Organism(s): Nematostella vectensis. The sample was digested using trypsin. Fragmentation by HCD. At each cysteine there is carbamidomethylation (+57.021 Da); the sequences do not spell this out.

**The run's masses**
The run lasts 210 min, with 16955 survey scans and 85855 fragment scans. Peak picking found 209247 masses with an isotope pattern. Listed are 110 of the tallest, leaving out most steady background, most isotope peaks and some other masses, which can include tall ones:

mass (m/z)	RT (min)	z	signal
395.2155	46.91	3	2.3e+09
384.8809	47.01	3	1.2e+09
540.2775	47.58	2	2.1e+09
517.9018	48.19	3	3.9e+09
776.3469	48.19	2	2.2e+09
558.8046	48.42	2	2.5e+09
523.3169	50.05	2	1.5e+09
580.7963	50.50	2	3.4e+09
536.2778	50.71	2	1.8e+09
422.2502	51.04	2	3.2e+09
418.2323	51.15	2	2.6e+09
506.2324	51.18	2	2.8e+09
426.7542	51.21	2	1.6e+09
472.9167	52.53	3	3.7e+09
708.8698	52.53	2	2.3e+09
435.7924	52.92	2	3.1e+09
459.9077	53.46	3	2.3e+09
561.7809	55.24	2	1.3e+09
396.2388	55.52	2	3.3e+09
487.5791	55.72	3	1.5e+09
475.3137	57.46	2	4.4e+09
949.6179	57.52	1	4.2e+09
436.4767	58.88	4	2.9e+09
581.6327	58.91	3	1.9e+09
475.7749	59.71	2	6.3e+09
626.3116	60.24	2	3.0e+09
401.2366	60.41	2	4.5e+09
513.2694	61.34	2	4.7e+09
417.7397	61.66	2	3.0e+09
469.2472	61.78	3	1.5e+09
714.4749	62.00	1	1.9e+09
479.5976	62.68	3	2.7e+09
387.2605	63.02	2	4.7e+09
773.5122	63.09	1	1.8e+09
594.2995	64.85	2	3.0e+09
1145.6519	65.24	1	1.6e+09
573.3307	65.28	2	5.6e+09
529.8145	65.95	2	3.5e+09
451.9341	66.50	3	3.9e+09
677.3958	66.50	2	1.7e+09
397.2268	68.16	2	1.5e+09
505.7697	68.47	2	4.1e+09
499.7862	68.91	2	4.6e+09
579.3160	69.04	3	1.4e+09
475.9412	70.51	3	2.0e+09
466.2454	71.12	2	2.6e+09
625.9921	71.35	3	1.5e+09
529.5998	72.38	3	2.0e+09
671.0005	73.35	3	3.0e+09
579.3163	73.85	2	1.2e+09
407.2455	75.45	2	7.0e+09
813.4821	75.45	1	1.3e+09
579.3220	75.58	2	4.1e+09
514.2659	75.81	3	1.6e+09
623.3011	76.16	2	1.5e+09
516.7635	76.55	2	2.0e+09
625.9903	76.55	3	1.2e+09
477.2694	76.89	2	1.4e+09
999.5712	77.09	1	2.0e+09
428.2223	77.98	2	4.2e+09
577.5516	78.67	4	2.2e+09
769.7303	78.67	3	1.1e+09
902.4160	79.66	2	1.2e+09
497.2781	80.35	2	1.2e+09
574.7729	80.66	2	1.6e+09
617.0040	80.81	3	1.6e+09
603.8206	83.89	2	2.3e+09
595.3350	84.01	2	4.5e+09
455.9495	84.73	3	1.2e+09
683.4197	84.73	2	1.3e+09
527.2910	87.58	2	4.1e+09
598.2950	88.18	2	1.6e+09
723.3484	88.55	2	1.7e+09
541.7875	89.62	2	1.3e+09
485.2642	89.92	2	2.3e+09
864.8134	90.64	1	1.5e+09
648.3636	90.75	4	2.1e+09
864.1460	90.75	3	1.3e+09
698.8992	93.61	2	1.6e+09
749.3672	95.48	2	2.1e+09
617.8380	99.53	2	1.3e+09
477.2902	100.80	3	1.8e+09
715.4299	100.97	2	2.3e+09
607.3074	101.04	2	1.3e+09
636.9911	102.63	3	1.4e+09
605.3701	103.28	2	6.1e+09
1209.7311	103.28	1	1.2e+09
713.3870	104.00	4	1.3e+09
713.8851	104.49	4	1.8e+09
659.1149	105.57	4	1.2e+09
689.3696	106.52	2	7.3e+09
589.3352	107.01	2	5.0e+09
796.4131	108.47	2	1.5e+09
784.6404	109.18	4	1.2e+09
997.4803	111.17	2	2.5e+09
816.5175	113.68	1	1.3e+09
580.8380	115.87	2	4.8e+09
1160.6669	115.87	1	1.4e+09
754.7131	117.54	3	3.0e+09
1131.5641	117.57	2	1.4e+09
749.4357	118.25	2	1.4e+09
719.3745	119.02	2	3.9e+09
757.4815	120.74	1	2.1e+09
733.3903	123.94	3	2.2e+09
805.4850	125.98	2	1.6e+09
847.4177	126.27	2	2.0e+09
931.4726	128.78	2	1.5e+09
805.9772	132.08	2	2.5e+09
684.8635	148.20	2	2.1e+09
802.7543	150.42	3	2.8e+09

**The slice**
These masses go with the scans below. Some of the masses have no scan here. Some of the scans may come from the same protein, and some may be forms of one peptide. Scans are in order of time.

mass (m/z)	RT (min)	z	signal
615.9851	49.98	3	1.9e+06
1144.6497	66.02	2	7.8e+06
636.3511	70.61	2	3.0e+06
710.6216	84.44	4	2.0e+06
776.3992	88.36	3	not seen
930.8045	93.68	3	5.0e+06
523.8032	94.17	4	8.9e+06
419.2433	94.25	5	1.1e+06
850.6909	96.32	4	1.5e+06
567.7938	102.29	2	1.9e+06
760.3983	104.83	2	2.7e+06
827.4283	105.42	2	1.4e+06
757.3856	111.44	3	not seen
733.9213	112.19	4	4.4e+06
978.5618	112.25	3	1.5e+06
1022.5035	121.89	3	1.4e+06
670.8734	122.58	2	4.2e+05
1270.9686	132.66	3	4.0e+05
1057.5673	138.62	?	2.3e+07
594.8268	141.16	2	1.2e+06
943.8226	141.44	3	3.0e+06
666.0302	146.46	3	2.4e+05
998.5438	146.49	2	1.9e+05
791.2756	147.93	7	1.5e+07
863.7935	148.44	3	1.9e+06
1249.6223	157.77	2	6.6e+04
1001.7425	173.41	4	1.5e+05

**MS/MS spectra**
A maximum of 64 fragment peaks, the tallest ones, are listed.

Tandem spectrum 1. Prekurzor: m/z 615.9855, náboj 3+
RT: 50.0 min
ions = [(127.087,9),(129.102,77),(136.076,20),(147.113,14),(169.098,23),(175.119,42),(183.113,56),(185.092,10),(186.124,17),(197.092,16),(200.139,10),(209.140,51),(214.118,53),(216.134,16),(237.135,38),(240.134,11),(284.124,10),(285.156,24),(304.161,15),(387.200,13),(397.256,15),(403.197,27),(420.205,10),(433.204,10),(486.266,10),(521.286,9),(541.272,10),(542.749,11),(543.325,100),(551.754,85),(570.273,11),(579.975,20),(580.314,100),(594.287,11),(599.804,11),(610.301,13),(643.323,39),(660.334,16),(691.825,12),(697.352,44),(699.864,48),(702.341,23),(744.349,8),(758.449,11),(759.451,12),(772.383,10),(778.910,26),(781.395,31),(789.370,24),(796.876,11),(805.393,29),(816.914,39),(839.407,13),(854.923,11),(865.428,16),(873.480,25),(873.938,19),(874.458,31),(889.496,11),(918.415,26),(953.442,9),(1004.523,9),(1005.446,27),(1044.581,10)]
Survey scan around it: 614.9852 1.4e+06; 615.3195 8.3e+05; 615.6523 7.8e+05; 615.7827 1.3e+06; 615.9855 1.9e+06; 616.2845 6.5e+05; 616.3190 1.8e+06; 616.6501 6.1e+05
Peak labels: 147.113 = y1, 397.256 = y3, 889.496 = y7, 1004.523 = y8, 599.804 = y10++, 643.323 = y11++, 699.864 = y12++, 781.395 = y13++, 816.914 = y14++, 873.938 = y15++, 214.118 = b2, 285.156 = b3, 129.102 = y1-H2O, 772.383 = y13-H2O++, 865.428 = y15-NH3++, 197.092 = b2-NH3, 186.124 = a2, 610.301 = precursor-NH3+++, 136.076 = imm(Y)
Interpretation: VNAYLSGHDHNLQHLK - almost certain, 99%

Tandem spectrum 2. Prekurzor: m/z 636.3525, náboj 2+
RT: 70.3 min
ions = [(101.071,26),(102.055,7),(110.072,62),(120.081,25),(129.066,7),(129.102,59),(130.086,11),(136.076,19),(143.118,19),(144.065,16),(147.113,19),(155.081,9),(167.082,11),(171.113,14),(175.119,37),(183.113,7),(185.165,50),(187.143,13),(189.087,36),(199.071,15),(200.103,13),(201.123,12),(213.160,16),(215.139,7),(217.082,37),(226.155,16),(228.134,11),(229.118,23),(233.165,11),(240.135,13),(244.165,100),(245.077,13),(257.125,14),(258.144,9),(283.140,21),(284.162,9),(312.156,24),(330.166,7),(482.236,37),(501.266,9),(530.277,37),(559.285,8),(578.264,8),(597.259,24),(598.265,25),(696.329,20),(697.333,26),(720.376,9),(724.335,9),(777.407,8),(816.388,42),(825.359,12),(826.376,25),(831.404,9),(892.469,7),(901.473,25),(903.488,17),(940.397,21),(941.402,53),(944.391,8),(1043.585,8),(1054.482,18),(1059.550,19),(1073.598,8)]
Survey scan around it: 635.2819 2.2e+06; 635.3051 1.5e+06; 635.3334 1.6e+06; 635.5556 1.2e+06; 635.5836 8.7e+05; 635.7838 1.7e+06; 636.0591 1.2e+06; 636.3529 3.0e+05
Peak labels: 147.113 = y1, 244.165 = y2, 501.266 = y5, 777.407 = y7, 1059.550 = y10, 530.277 = y10++, 213.160 = b2, 129.102 = y1-H2O, 130.086 = y1-NH3, 226.155 = y2-H2O, 185.165 = a2, 283.140 = internal-PGQ, 559.285 = internal-PGQYL, 101.071 = imm(Q), 136.076 = imm(Y)
Interpretation: IVPGQYLAADPK - highly likely, 90%

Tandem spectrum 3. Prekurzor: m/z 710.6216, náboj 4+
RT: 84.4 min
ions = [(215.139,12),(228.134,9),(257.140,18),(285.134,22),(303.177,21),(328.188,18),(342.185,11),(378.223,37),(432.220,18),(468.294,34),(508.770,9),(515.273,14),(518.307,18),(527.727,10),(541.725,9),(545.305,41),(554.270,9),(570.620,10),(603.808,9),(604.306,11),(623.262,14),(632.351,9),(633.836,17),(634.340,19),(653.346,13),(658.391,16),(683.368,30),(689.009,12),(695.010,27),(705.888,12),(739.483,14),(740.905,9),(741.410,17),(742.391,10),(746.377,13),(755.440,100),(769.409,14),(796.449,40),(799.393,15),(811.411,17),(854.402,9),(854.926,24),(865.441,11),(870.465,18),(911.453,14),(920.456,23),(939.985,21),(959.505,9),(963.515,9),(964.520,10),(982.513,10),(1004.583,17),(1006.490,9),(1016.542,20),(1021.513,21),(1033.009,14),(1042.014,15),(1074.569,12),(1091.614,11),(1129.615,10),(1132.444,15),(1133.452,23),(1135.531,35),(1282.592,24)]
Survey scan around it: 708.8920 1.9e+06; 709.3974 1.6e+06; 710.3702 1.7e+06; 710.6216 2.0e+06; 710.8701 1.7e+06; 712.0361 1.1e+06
Peak labels: 303.177 = y2, 432.220 = y3, 545.305 = y4, 658.391 = y5, 755.440 = y6, 378.223 = y6++, 870.465 = y7, 811.411 = y13++, 854.926 = y14++, 939.985 = y16++, 1021.513 = y17++, 515.273 = b4, 683.368 = b6, 342.185 = b6++, 796.449 = b7, 959.505 = b8, 1016.542 = b9, 508.770 = b9++, 1129.615 = b10, 799.393 = b14++, 920.456 = b16++, 1042.014 = b18++, 695.010 = b18+++, 1033.009 = b18-H2O++
Interpretation: MLRNPALYGISHDEIEKDPLLEQR at M+2 - almost certain, 99%

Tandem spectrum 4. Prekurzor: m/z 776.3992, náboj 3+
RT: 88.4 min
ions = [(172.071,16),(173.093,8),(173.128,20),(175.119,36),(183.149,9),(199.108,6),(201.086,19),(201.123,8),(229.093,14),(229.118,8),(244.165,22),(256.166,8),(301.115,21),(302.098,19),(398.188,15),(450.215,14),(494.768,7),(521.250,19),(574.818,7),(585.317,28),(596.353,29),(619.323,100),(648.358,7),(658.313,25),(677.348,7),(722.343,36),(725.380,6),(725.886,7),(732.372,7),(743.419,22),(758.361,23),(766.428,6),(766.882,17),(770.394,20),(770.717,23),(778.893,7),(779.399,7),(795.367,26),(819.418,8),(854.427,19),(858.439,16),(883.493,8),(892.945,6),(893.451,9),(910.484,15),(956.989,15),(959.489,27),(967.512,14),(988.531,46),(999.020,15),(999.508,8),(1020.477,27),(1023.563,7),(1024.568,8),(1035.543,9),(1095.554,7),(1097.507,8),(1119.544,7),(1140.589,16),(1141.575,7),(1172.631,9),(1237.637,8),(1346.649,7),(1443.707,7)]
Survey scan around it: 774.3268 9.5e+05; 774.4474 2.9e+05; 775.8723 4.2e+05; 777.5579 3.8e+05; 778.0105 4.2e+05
Peak labels: 175.119 = y1, 450.215 = y4, 521.250 = y5, 658.313 = y6, 795.367 = y7, 398.188 = y7++, 1346.649 = y12, 1443.707 = y13, 722.343 = y13++, 778.893 = y14++, 892.945 = y16++, 956.989 = y17++, 172.071 = b2, 301.115 = b3, 770.394 = b7, 883.493 = b8, 967.512 = b18++, 779.399 = y14++ iso1, 893.451 = y16++ iso1
Interpretation: NGELKDLLPYGFAIHHAGMSR at M+1 - almost certain, 99%

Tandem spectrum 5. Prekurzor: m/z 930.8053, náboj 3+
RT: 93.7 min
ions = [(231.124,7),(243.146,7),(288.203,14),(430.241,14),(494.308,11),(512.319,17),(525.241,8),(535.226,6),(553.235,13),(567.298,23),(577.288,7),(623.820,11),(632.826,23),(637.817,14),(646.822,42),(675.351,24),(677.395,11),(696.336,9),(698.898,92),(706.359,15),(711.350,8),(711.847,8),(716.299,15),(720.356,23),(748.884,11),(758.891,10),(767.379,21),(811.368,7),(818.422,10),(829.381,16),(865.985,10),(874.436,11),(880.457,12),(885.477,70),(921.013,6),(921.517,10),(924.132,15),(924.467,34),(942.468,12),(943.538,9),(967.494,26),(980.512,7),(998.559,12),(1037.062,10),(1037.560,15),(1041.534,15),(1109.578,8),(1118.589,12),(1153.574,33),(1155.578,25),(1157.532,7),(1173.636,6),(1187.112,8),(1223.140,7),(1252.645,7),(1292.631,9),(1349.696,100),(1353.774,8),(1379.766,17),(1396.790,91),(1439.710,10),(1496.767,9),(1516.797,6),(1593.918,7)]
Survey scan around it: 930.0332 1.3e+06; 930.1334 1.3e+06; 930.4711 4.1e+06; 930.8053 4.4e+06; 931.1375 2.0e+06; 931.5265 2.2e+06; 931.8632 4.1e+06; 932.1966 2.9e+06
Peak labels: 430.241 = y4, 567.298 = y5, 696.336 = y6, 767.379 = y7, 880.457 = y8, 967.494 = y9, 1153.574 = y10, 577.288 = y10++, 1252.645 = y11, 1349.696 = y12, 675.351 = y12++, 1496.767 = y13, 748.884 = y13++, 874.436 = y16++, 980.512 = y18++, 1037.062 = y19++, 1118.589 = y20++, 1187.112 = y21++, 553.235 = b5, 716.299 = b6, 829.381 = b7, 942.468 = b8, 1041.534 = b9, 1155.578 = b11, 1292.631 = b12, 646.822 = b12++, 1439.710 = b13, 720.356 = b13++, 818.422 = b15++, 1109.578 = y20-H2O++, 535.226 = b5-H2O, 811.368 = b7-H2O, 637.817 = b12-H2O++, 711.350 = b13-H2O++, 711.847 = b13-NH3++, 525.241 = a5, 924.132 = precursor-H2O+++, 924.467 = precursor-NH3+++, 1037.560 = y19++ iso1
Interpretation: ESQAHYLLVGGHFPVWSIAEHGPTR at M+2 - almost certain, 99%

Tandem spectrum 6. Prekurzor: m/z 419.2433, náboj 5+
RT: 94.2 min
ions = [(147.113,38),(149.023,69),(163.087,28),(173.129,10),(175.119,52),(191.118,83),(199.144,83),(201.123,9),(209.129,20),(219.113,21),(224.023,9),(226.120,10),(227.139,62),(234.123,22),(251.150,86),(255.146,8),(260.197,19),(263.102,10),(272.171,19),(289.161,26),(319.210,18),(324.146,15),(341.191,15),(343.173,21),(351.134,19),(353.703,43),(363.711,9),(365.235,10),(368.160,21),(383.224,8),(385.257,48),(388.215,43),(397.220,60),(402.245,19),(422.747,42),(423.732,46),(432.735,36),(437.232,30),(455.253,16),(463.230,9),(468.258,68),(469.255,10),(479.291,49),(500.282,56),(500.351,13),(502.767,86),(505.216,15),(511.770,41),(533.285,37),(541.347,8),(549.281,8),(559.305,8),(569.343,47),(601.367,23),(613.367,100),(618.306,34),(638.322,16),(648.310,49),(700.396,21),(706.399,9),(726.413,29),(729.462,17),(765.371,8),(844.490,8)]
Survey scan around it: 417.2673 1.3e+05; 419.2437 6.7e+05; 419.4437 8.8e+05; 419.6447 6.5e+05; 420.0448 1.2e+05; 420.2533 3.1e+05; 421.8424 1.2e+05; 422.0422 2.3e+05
Peak labels: 147.113 = y1, 260.197 = y2, 601.367 = y5, 729.462 = y6, 365.235 = y6++, 844.490 = y7, 422.747 = y7++, 479.291 = y8++, 343.173 = b3, 569.343 = b5, 706.399 = b6, 353.703 = b6++, 397.220 = b7++, 432.735 = b8++, 468.258 = b9++, 511.770 = b10++, 455.253 = b13+++, 163.087 = b3-H2O++, 388.215 = b7-H2O++, 423.732 = b8-H2O++, 502.767 = b10-H2O++, 559.305 = b11-H2O++, 541.347 = a5
Interpretation: RADLIHSAASLLDKNNLLK - almost certain, 99%

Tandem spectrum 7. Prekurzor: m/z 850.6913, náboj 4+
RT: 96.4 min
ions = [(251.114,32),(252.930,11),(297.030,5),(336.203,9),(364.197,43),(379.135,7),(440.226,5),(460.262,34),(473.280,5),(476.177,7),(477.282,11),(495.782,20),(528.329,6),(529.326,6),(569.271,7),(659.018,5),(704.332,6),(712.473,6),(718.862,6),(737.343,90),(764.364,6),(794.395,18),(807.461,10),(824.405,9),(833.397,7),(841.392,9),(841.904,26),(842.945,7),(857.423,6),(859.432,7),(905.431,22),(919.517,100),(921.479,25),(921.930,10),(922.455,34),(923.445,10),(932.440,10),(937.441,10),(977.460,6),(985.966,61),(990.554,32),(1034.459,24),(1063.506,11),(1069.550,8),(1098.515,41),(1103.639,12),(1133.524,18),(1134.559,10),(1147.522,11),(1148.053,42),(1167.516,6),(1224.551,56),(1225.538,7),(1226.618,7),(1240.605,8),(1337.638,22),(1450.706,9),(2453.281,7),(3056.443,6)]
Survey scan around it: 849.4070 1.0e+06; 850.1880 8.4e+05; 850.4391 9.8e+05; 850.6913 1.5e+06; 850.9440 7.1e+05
Peak labels: 528.329 = y4, 919.517 = y7, 460.262 = y7++, 990.554 = y8, 495.782 = y8++, 1103.639 = y9, 857.423 = b8, 921.930 = b16++, 985.966 = b17++, 1098.515 = b20++, 1148.053 = b21++, 859.432 = b24+++, 977.460 = b17-NH3++
Interpretation: TGRPVNMTVDLEREDEQPGAVIAPFFPQKR at M+2 - highly likely, 90%

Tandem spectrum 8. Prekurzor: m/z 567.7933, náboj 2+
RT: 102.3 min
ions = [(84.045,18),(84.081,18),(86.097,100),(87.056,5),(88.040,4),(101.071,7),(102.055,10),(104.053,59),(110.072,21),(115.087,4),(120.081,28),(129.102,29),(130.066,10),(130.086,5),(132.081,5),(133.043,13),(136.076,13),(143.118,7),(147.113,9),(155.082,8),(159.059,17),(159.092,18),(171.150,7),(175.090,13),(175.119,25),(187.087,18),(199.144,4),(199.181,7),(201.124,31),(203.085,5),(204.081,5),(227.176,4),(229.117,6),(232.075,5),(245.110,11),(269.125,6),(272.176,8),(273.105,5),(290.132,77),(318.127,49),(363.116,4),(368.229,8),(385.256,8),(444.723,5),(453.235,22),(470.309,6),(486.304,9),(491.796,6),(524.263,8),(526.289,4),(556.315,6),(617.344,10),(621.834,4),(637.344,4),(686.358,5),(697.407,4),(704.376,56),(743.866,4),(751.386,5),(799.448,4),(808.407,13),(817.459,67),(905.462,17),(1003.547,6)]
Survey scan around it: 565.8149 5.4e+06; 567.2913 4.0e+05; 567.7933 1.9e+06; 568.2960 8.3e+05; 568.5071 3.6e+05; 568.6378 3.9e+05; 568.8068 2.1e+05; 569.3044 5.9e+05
Peak labels: 175.119 = y1, 385.256 = y3, 486.304 = y4, 617.344 = y5, 704.376 = y6, 817.459 = y7, 1003.547 = y8, 318.127 = b2, 368.229 = y3-NH3, 799.448 = y7-H2O, 290.132 = a2, 201.124 = internal-LS, 86.097 = imm(L/I), 104.053 = imm(M), 159.092 = imm(W)
Interpretation: MWLSMTPLR - almost certain, 99%

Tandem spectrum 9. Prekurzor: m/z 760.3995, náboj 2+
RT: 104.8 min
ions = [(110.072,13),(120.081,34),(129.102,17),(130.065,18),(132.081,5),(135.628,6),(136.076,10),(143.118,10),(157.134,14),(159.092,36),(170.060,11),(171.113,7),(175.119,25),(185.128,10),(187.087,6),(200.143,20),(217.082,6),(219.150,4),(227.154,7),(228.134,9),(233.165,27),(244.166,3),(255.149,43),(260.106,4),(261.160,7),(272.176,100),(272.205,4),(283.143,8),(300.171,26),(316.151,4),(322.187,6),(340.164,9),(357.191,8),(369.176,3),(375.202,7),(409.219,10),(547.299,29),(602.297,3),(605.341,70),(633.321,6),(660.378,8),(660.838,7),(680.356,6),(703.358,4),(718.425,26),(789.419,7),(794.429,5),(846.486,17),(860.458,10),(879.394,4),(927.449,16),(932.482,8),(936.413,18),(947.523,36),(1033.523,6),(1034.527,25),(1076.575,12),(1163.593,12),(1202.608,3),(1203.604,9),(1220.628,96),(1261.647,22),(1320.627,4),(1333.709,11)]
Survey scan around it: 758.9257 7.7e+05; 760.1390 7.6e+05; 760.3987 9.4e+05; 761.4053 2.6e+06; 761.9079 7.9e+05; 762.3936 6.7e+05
Peak labels: 175.119 = y1, 322.187 = y2, 409.219 = y3, 605.341 = y5, 718.425 = y6, 846.486 = y7, 947.523 = y8, 1076.575 = y9, 1220.628 = y11, 1333.709 = y12, 300.171 = b2, 357.191 = b3, 1202.608 = y11-H2O, 1203.604 = y11-NH3, 272.176 = a2, 143.118 = internal-LG-CO, 171.113 = internal-LG, 217.082 = internal-SE, 120.081 = imm(F), 159.092 = imm(W)
Interpretation: WLGSETQLPVSFR - almost certain, 99%

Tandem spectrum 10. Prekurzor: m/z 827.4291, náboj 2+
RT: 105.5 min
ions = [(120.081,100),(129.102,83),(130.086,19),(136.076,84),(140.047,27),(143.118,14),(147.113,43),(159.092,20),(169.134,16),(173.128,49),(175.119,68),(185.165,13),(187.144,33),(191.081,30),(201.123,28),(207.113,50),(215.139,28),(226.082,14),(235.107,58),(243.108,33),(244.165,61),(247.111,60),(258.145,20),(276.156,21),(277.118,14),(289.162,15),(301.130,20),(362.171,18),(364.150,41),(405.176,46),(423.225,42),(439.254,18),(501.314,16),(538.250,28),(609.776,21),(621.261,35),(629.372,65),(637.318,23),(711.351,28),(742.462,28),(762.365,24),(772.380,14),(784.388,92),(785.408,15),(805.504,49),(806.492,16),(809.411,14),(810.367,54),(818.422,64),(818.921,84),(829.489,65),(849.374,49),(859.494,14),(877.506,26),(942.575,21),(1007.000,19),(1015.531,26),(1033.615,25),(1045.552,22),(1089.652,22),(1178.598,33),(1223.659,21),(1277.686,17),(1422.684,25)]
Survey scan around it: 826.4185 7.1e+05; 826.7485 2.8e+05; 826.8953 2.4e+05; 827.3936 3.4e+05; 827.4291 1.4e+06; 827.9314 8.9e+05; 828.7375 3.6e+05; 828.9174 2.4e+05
Peak labels: 175.119 = y1, 805.504 = y7, 1033.615 = y9, 1277.686 = y11, 621.261 = b5, 849.374 = b7, 818.422 = precursor-H2O++, 818.921 = precursor-NH3++, 120.081 = imm(F), 136.076 = imm(Y)
Interpretation: YGREDLDVLGLTFR - highly likely, 90%

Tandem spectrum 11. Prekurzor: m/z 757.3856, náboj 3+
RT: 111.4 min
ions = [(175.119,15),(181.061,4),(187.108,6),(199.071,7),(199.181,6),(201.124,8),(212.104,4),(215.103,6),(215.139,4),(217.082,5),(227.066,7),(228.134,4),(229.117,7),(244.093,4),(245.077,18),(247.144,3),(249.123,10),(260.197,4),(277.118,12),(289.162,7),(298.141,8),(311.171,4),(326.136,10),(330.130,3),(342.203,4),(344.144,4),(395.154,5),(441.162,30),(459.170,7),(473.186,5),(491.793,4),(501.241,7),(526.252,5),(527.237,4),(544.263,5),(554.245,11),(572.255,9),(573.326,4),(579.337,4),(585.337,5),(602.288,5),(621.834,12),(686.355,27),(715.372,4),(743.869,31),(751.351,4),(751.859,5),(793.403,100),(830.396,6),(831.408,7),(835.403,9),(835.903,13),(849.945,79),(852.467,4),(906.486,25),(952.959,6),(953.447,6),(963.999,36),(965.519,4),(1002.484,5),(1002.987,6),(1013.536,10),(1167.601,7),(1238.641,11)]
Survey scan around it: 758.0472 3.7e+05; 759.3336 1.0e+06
Peak labels: 175.119 = y1, 585.337 = y5, 491.793 = y8++, 621.834 = y10++, 686.355 = y11++, 743.869 = y12++, 793.403 = y13++, 849.945 = y14++, 906.486 = y15++, 963.999 = y16++, 1013.536 = y17++, 245.077 = b2, 344.144 = b3, 459.170 = b4, 572.255 = b5, 852.467 = y7-NH3, 227.066 = b2-H2O, 326.136 = b3-H2O, 441.162 = b4-H2O, 554.245 = b5-H2O, 217.082 = a2, 544.263 = a5, 187.108 = internal-DV-CO, 201.124 = internal-DL-CO, 215.103 = internal-DV, 229.117 = internal-DL, 330.130 = internal-DVD, 342.203 = internal-DLI
Interpretation: EDVDLIVDEMEIQRPLAER - almost certain, 99%

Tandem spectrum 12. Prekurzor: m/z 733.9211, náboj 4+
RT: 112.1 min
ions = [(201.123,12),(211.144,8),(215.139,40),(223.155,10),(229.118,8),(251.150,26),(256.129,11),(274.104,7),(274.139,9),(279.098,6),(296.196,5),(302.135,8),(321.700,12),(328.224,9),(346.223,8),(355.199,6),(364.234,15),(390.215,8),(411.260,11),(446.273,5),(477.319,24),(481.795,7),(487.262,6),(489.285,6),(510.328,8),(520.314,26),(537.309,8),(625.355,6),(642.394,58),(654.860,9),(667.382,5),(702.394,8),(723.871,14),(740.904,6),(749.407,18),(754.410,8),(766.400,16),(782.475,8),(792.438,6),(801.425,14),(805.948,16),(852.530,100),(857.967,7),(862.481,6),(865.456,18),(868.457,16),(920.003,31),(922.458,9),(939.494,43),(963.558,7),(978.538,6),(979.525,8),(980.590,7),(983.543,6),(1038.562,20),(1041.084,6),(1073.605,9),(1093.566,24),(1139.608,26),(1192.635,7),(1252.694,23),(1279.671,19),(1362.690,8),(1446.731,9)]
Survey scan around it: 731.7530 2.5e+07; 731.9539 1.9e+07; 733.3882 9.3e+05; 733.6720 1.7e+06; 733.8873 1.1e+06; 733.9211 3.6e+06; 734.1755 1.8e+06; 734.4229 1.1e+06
Peak labels: 446.273 = y4, 642.394 = y6, 321.700 = y6++, 852.530 = y8, 980.590 = y9, 251.150 = b2, 364.234 = b3, 477.319 = b4, 1073.605 = b9, 537.309 = b9++, 749.407 = b13++, 805.948 = b14++, 920.003 = b16++, 963.558 = y9-NH3, 481.795 = y9-H2O++, 346.223 = b3-H2O, 223.155 = a2, 201.123 = internal-LD-CO, 211.144 = internal-LP, 229.118 = internal-LD, 355.199 = internal-PEK
Interpretation: HLILPEKNQPPTELLDLQPLPVSALR at M+1 - highly likely, 90%

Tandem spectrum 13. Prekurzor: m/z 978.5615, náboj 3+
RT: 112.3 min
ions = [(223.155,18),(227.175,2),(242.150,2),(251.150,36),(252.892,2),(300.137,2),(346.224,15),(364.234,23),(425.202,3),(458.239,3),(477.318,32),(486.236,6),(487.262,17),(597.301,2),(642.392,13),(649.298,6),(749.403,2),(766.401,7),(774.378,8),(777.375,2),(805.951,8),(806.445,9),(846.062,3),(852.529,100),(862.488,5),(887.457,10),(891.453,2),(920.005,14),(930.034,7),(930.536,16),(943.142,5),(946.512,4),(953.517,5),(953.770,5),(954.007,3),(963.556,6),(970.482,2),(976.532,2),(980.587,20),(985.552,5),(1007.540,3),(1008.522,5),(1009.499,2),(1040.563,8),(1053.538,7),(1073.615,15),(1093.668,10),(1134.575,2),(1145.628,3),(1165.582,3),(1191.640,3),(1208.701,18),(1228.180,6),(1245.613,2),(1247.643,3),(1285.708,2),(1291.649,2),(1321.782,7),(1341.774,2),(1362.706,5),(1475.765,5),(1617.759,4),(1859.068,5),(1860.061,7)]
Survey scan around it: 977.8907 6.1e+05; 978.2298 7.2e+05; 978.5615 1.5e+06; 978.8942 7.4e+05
Peak labels: 642.392 = y6, 852.529 = y8, 980.587 = y9, 1093.668 = y10, 1208.701 = y11, 1321.782 = y12, 1859.068 = y17, 930.034 = y17++, 1228.180 = y22++, 251.150 = b2, 364.234 = b3, 477.318 = b4, 1073.615 = b9, 749.403 = b13++, 805.951 = b14++, 862.488 = b15++, 920.005 = b16++, 1040.563 = b18++, 963.556 = y9-NH3, 985.552 = y18-NH3++, 346.224 = b3-H2O, 223.155 = a2, 227.175 = internal-LI, 242.150 = internal-LQ, 425.202 = internal-PPTE, 597.301 = internal-PEKNQ, 930.536 = y17++ iso1, 1860.061 = y17 iso1
Interpretation: HLILPEKNQPPTELLDLQPLPVSALR at M+2 - highly likely, 90%

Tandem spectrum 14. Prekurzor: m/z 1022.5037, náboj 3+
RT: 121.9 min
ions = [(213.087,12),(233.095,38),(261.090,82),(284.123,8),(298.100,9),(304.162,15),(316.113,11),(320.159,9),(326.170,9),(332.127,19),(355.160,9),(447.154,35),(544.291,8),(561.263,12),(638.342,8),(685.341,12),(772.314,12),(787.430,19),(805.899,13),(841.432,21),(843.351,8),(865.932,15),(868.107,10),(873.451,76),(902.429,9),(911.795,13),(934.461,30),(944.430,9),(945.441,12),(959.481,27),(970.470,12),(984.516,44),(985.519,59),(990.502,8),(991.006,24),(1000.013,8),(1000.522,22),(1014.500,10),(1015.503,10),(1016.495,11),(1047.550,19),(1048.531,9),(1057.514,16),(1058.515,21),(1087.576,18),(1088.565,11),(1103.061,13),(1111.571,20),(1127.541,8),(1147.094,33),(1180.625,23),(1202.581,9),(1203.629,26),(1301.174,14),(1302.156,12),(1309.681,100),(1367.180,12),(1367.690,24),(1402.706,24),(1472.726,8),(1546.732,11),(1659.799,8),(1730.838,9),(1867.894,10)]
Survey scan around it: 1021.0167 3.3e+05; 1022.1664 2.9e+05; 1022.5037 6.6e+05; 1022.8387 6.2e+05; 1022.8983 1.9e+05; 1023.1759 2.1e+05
Peak labels: 304.162 = y2, 561.263 = y4, 787.430 = y6, 959.481 = y8, 1087.576 = y9, 544.291 = y9++, 1546.732 = y13, 1659.799 = y14, 1730.838 = y15, 865.932 = y15++, 1867.894 = y16, 934.461 = y16++, 991.006 = y17++, 1047.550 = y18++, 1111.571 = y19++, 1147.094 = y20++, 1203.629 = y21++, 1309.681 = y23++, 1367.180 = y24++, 911.795 = y24+++, 1402.706 = y25++, 261.090 = b2, 332.127 = b3, 447.154 = b4, 772.314 = b7, 843.351 = b8, 1103.061 = y19-NH3++, 1301.174 = y23-NH3++, 233.095 = a2, 1016.495 = precursor-NH3+++, 213.087 = internal-DP, 284.123 = internal-ADP, 316.113 = internal-EAD, 326.170 = internal-PDL, 1367.690 = y24++ iso1
Interpretation: MEADPDLAQILHALNETDKGDLIQEER at M+1 - almost certain, 99%

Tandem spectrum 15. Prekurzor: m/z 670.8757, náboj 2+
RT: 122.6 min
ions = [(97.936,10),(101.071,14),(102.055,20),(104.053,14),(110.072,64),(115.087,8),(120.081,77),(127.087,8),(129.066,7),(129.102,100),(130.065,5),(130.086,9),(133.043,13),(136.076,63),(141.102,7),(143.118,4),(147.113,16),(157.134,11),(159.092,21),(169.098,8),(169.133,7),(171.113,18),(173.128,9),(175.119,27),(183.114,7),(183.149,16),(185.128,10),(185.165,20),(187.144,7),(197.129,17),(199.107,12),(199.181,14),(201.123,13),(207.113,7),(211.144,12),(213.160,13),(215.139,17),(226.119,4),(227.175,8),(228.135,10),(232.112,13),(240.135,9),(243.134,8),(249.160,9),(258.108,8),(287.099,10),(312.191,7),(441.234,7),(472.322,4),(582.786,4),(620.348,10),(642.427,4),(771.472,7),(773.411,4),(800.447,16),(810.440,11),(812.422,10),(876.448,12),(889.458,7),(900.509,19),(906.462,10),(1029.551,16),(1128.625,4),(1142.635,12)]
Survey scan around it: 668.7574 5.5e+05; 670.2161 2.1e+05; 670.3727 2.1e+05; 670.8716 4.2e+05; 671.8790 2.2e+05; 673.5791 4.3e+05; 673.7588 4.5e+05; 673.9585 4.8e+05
Peak labels: 175.119 = y1, 472.322 = y4, 642.427 = y6, 771.472 = y7, 900.509 = y8, 1029.551 = y9, 1142.635 = y10, 620.348 = y11++, 199.107 = b2, 312.191 = b3, 441.234 = b4, 171.113 = a2, 102.055 = imm(E)
Interpretation: TPLEEEVAAILR - almost certain, 99%

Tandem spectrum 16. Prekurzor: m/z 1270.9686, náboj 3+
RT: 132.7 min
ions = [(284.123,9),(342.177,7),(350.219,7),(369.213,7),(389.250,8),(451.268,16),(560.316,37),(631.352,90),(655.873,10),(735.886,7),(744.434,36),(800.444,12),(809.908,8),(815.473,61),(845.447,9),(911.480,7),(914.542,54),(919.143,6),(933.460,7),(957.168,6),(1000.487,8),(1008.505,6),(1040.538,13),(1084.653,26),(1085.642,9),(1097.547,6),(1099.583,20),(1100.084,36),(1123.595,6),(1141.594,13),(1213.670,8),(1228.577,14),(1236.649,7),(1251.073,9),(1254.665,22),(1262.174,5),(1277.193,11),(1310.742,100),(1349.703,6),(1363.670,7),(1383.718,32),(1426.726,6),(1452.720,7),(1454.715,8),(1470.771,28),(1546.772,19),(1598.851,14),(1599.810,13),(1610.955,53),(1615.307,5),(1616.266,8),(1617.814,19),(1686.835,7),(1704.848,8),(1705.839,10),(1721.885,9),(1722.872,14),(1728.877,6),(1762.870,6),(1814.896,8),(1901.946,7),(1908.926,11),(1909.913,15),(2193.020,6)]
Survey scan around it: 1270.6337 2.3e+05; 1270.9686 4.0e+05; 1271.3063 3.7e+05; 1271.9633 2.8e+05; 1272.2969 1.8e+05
Peak labels: 389.250 = y3, 560.316 = y5, 631.352 = y6, 744.434 = y7, 815.473 = y8, 914.542 = y9, 1084.653 = y11, 1213.670 = y12, 1310.742 = y13, 655.873 = y13++, 1470.771 = y14, 735.886 = y14++, 1598.851 = y15, 1814.896 = y17, 1901.946 = y18, 350.219 = b3, 451.268 = b4, 1040.538 = b9, 1141.594 = b10, 1254.665 = b11, 1383.718 = b12, 1546.772 = b13, 1617.814 = b14, 1704.848 = b15, 1908.926 = b17, 1123.595 = b10-H2O, 1236.649 = b11-H2O, 1599.810 = b14-H2O, 1686.835 = b15-H2O, 284.123 = internal-PEG, 1705.839 = b15 iso1, 1909.913 = b17 iso1
Interpretation: VHLTPLSYETLEYASGFSSEQCPEGIVAIAGNTLR at M+1 - almost certain, 98%

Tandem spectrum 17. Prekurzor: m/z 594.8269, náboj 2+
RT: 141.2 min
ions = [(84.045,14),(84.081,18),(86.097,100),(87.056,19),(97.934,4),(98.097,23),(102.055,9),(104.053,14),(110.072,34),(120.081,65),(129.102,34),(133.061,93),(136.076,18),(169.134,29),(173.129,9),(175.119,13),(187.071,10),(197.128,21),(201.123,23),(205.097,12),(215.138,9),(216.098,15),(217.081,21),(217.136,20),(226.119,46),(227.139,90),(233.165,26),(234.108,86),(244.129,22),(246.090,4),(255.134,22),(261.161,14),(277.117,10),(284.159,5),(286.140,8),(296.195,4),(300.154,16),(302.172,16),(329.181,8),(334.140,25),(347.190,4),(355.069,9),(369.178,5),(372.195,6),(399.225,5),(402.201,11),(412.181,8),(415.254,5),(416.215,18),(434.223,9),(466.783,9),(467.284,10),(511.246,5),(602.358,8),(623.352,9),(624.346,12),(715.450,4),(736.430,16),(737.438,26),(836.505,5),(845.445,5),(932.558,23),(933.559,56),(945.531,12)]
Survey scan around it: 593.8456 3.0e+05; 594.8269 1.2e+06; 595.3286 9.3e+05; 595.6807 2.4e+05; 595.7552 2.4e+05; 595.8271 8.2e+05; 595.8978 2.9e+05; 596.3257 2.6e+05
Peak labels: 133.061 = y1, 234.108 = y2, 347.190 = y3, 434.223 = y4, 945.531 = y9, 244.129 = b3, 216.098 = y2-H2O, 217.081 = y2-NH3, 329.181 = y3-H2O, 416.215 = y4-H2O, 226.119 = b3-H2O, 511.246 = b6-H2O, 284.159 = internal-SLT-H2O, 286.140 = internal-VDA, 300.154 = internal-DAL, 302.172 = internal-SLT, 399.225 = internal-VDAL, 415.254 = internal-ISLT, 86.097 = imm(L/I), 87.056 = imm(N)
Interpretation: GSVVDALISLTN - highly likely, 90%

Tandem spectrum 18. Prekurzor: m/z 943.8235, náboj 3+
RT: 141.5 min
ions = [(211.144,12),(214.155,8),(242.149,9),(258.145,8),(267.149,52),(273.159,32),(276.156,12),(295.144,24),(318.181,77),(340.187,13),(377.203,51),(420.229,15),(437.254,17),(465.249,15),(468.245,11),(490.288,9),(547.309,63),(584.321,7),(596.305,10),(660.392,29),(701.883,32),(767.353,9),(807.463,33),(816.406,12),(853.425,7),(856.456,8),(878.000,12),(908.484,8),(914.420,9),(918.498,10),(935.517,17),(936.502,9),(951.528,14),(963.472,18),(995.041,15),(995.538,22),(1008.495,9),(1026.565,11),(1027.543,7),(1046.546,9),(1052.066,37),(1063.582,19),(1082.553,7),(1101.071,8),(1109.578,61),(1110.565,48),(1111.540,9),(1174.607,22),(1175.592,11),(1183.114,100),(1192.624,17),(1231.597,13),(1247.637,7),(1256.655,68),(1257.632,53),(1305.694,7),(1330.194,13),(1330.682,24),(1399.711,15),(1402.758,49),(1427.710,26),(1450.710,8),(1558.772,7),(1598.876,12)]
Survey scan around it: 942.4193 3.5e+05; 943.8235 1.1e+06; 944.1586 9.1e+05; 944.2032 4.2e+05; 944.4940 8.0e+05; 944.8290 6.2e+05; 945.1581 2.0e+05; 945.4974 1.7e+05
Peak labels: 276.156 = y2, 377.203 = y3, 490.288 = y4, 547.309 = y5, 660.392 = y6, 807.463 = y7, 935.517 = y8, 1063.582 = y9, 1192.624 = y10, 1305.694 = y11, 1402.758 = y12, 701.883 = y12++, 1598.876 = y14, 878.000 = y15++, 951.528 = y16++, 995.041 = y17++, 1052.066 = y18++, 1109.578 = y19++, 1183.114 = y20++, 1256.655 = y21++, 1330.194 = y22++, 318.181 = b3, 465.249 = b4, 1231.597 = b10, 1427.710 = b12, 258.145 = y2-H2O, 918.498 = y8-NH3, 1046.546 = y9-NH3, 1174.607 = y10-H2O, 1175.592 = y10-NH3, 1101.071 = y19-NH3++, 1247.637 = y21-H2O++, 437.254 = a4, 1399.711 = a12, 211.144 = internal-PL, 267.149 = internal-FF-CO, 295.144 = internal-FF, 340.187 = internal-PLE, 468.245 = internal-PLEQ, 596.305 = internal-PLEQQ, 995.538 = y17++ iso1
Interpretation: GLFFFDNSFRPVPLEQQFIGITEK - almost certain, 99%

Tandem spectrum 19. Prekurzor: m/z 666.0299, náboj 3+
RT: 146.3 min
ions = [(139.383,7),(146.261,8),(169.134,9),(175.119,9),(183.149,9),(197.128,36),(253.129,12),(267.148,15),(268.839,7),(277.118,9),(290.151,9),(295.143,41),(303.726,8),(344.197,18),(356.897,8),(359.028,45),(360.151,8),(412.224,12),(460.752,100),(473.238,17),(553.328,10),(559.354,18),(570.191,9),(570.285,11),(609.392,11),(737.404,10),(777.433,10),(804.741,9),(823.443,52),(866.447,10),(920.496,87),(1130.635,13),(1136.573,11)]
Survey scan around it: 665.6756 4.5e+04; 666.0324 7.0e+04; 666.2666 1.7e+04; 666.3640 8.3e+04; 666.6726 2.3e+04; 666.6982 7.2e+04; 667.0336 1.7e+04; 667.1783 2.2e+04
Peak labels: 175.119 = y1, 823.443 = y6, 412.224 = y6++, 920.496 = y7, 460.752 = y7++, 1130.635 = y9, 295.143 = b2, 737.404 = b6, 866.447 = b7, 267.148 = a2, 169.134 = internal-VP-CO, 197.128 = internal-VP, 277.118 = internal-FE, 344.197 = internal-FVP, 473.238 = internal-PVFE
Interpretation: FFVPVFEPLPPQYFIR - highly likely, 90%

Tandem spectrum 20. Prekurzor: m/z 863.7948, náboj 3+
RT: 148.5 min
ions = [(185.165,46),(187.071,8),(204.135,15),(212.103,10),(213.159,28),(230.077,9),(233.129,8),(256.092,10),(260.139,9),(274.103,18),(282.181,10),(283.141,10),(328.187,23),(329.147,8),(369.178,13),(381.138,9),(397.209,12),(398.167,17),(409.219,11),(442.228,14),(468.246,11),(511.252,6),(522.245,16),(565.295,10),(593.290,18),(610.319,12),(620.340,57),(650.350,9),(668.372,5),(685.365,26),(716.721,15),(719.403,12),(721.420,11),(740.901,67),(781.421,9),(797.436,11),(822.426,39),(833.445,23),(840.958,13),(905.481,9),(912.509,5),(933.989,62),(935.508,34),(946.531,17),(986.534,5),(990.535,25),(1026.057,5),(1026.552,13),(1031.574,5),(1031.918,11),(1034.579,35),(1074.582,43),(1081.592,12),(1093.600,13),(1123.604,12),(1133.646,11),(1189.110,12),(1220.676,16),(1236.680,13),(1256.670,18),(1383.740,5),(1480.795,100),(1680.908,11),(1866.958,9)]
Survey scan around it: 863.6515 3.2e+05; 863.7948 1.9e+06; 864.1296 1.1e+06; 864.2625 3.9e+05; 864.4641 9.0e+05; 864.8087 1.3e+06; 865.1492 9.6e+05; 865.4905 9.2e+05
Peak labels: 409.219 = y3, 685.365 = y5, 822.426 = y6, 935.508 = y7, 1034.579 = y8, 1133.646 = y9, 1220.676 = y10, 1383.740 = y11, 1480.795 = y12, 740.901 = y12++, 797.436 = y13++, 1680.908 = y14, 840.958 = y14++, 905.481 = y15++, 1866.958 = y16, 933.989 = y16++, 990.535 = y17++, 1026.057 = y18++, 1074.582 = y19++, 1189.110 = y21++, 213.159 = b2, 328.187 = b3, 442.228 = b4, 610.319 = b6, 593.290 = b6-NH3, 185.165 = a2, 187.071 = internal-GE, 212.103 = internal-NP, 230.077 = internal-DN, 256.092 = internal-GES-H2O, 274.103 = internal-GES, 282.181 = internal-PAL, 283.141 = internal-NPA, 329.147 = internal-VDN, 398.167 = internal-DNPA, 468.246 = internal-PALGE, 511.252 = internal-YLFS
Interpretation: IVDNPALGESLPYSVVLHYLFSR - almost certain, 99%

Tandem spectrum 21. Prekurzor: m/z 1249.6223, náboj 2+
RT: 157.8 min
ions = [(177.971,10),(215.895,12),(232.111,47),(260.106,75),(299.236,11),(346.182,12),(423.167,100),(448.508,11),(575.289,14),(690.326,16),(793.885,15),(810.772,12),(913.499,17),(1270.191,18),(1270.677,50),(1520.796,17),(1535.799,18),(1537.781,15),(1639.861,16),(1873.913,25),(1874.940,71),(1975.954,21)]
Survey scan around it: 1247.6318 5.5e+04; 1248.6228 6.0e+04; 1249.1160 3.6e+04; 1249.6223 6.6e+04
Peak labels: 575.289 = y4, 690.326 = y5, 1873.913 = y16, 260.106 = b2, 423.167 = b3, 232.111 = a2
Interpretation: CVYVTPIQALAEQVYADWQNK at M+2 - more likely than not, 80%

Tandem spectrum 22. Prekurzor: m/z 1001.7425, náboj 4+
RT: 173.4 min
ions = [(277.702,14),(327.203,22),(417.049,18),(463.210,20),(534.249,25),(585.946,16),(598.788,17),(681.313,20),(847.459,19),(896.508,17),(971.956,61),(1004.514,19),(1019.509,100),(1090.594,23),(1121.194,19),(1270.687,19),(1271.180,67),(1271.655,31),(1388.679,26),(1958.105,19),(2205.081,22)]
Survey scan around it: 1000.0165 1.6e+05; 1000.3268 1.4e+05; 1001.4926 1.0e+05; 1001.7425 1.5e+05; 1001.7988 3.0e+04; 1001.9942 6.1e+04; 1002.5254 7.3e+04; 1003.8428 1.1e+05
Peak labels: 463.210 = y4, 534.249 = y5, 681.313 = y6, 1019.509 = y9, 327.203 = b3, 896.508 = b8
Interpretation: NLVLVDELESLAPIMNCQIADLANEDTPQLFAACGR at M+3 - about even, 45%; alternatively NLVLVDELESLAPIMNCQIADLAN[Deamidated]EDTPQLFAACGR at M+2 - less likely, 5%; alternatively NLVLVDELESLAPIMN[Deamidated]CQIADLANEDTPQLFAACGR at M+2 - less likely, 5%
The extra dalton could be deamidation or an isotope peak.

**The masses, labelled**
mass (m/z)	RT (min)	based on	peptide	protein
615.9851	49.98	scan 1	VNAYLSGHDHNLQHLK	Tartrate-resistant acid phosphatase type 5 (A7SBE6)
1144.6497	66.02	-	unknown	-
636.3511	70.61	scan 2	IVPGQYLAADPK	Splicing factor 3B subunit 3 (A7RHF3)
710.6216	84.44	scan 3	MLRNPALYGISHDEIEKDPLLEQR at M+2	U5 small nuclear ribonucleoprotein 200 kDa helicase (A7RH22)
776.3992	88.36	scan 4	NGELKDLLPYGFAIHHAGMSR at M+1	U5 small nuclear ribonucleoprotein 200 kDa helicase (A7RH22)
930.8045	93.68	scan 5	ESQAHYLLVGGHFPVWSIAEHGPTR at M+2	Tartrate-resistant acid phosphatase type 5 (A7SBE6)
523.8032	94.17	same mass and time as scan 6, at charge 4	RADLIHSAASLLDKNNLLK	U5 small nuclear ribonucleoprotein 200 kDa helicase (A7RH22)
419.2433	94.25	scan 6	RADLIHSAASLLDKNNLLK	U5 small nuclear ribonucleoprotein 200 kDa helicase (A7RH22)
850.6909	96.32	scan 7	TGRPVNMTVDLEREDEQPGAVIAPFFPQKR at M+2	U5 small nuclear ribonucleoprotein 200 kDa helicase (A7RH22)
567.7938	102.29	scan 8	MWLSMTPLR	U5 small nuclear ribonucleoprotein 200 kDa helicase (A7RH22)
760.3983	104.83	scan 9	WLGSETQLPVSFR	U5 small nuclear ribonucleoprotein 200 kDa helicase (A7RH22)
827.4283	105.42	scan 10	YGREDLDVLGLTFR	Arrestin C-terminal-like domain-containing protein (A7RYJ9)
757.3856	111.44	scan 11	EDVDLIVDEMEIQRPLAER	Nascent polypeptide-associated complex subunit alpha-like UBA domain-containing protein (A7RQK2)
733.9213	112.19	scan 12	HLILPEKNQPPTELLDLQPLPVSALR at M+1	U5 small nuclear ribonucleoprotein 200 kDa helicase (A7RH22)
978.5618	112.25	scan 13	HLILPEKNQPPTELLDLQPLPVSALR at M+2	U5 small nuclear ribonucleoprotein 200 kDa helicase (A7RH22)
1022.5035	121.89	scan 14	MEADPDLAQILHALNETDKGDLIQEER at M+1	U5 small nuclear ribonucleoprotein 200 kDa helicase (A7RH22)
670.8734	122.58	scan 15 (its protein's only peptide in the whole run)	TPLEEEVAAILR	Uncharacterized protein (A7S2K7) (rests on one peptide)
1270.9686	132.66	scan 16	VHLTPLSYETLEYASGFSSEQCPEGIVAIAGNTLR at M+1	Splicing factor 3B subunit 3 (A7RHF3)
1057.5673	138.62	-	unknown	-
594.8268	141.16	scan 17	GSVVDALISLTN	Nascent polypeptide-associated complex subunit alpha-like UBA domain-containing protein (A7RQK2)
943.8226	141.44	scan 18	GLFFFDNSFRPVPLEQQFIGITEK	U5 small nuclear ribonucleoprotein 200 kDa helicase (A7RH22)
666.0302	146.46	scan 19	FFVPVFEPLPPQYFIR	U5 small nuclear ribonucleoprotein 200 kDa helicase (A7RH22)
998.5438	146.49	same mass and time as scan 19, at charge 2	FFVPVFEPLPPQYFIR	U5 small nuclear ribonucleoprotein 200 kDa helicase (A7RH22)
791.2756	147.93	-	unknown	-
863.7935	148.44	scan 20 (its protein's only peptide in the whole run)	IVDNPALGESLPYSVVLHYLFSR	Conserved oligomeric Golgi complex subunit 5 helical domain-containing protein (A7RYX8) (rests on one peptide)
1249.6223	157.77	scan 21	CVYVTPIQALAEQVYADWQNK at M+2 (uncertain)	U5 small nuclear ribonucleoprotein 200 kDa helicase (A7RH22), if the peptide is right
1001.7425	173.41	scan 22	NLVLVDELESLAPIMNCQIADLANEDTPQLFAACGR at M+3 (only a guess)	Splicing factor 3B subunit 3 (A7RHF3), if the peptide is right

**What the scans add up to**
- Scans 1 and 5: 2 peptides of Tartrate-resistant acid phosphatase type 5 (NEMVEDRAFT_v1g235218, A7SBE6). These scans cover residues 190-214 and 229-244 of its 320 residues.
- Scans 2 and 16: 2 peptides of Splicing factor 3B subunit 3 (NEMVEDRAFT_v1g238290, A7RHF3). These scans cover residues 115-126 and 696-730 of its 1171 residues. Scan 22 may belong here too.
- Scans 3, 4, 6, 7, 8, 9, 12, 13, 14, 18 and 19: 10 peptides of U5 small nuclear ribonucleoprotein 200 kDa helicase (NEMVEDRAFT_v1g158557, A7RH22). These scans cover residues 346-372, 672-695, 771-791, 929-971, 1122-1130, 1254-1269, 1275-1313 and 2035-2064 of its 2147 residues. Scan 21 may belong here too.
- Scans 11 and 17: 2 peptides of Nascent polypeptide-associated complex subunit alpha-like UBA domain-containing protein (NEMVEDRAFT_v1g89885, A7RQK2). These scans cover residues 71-89 and 96-107 of its 107 residues.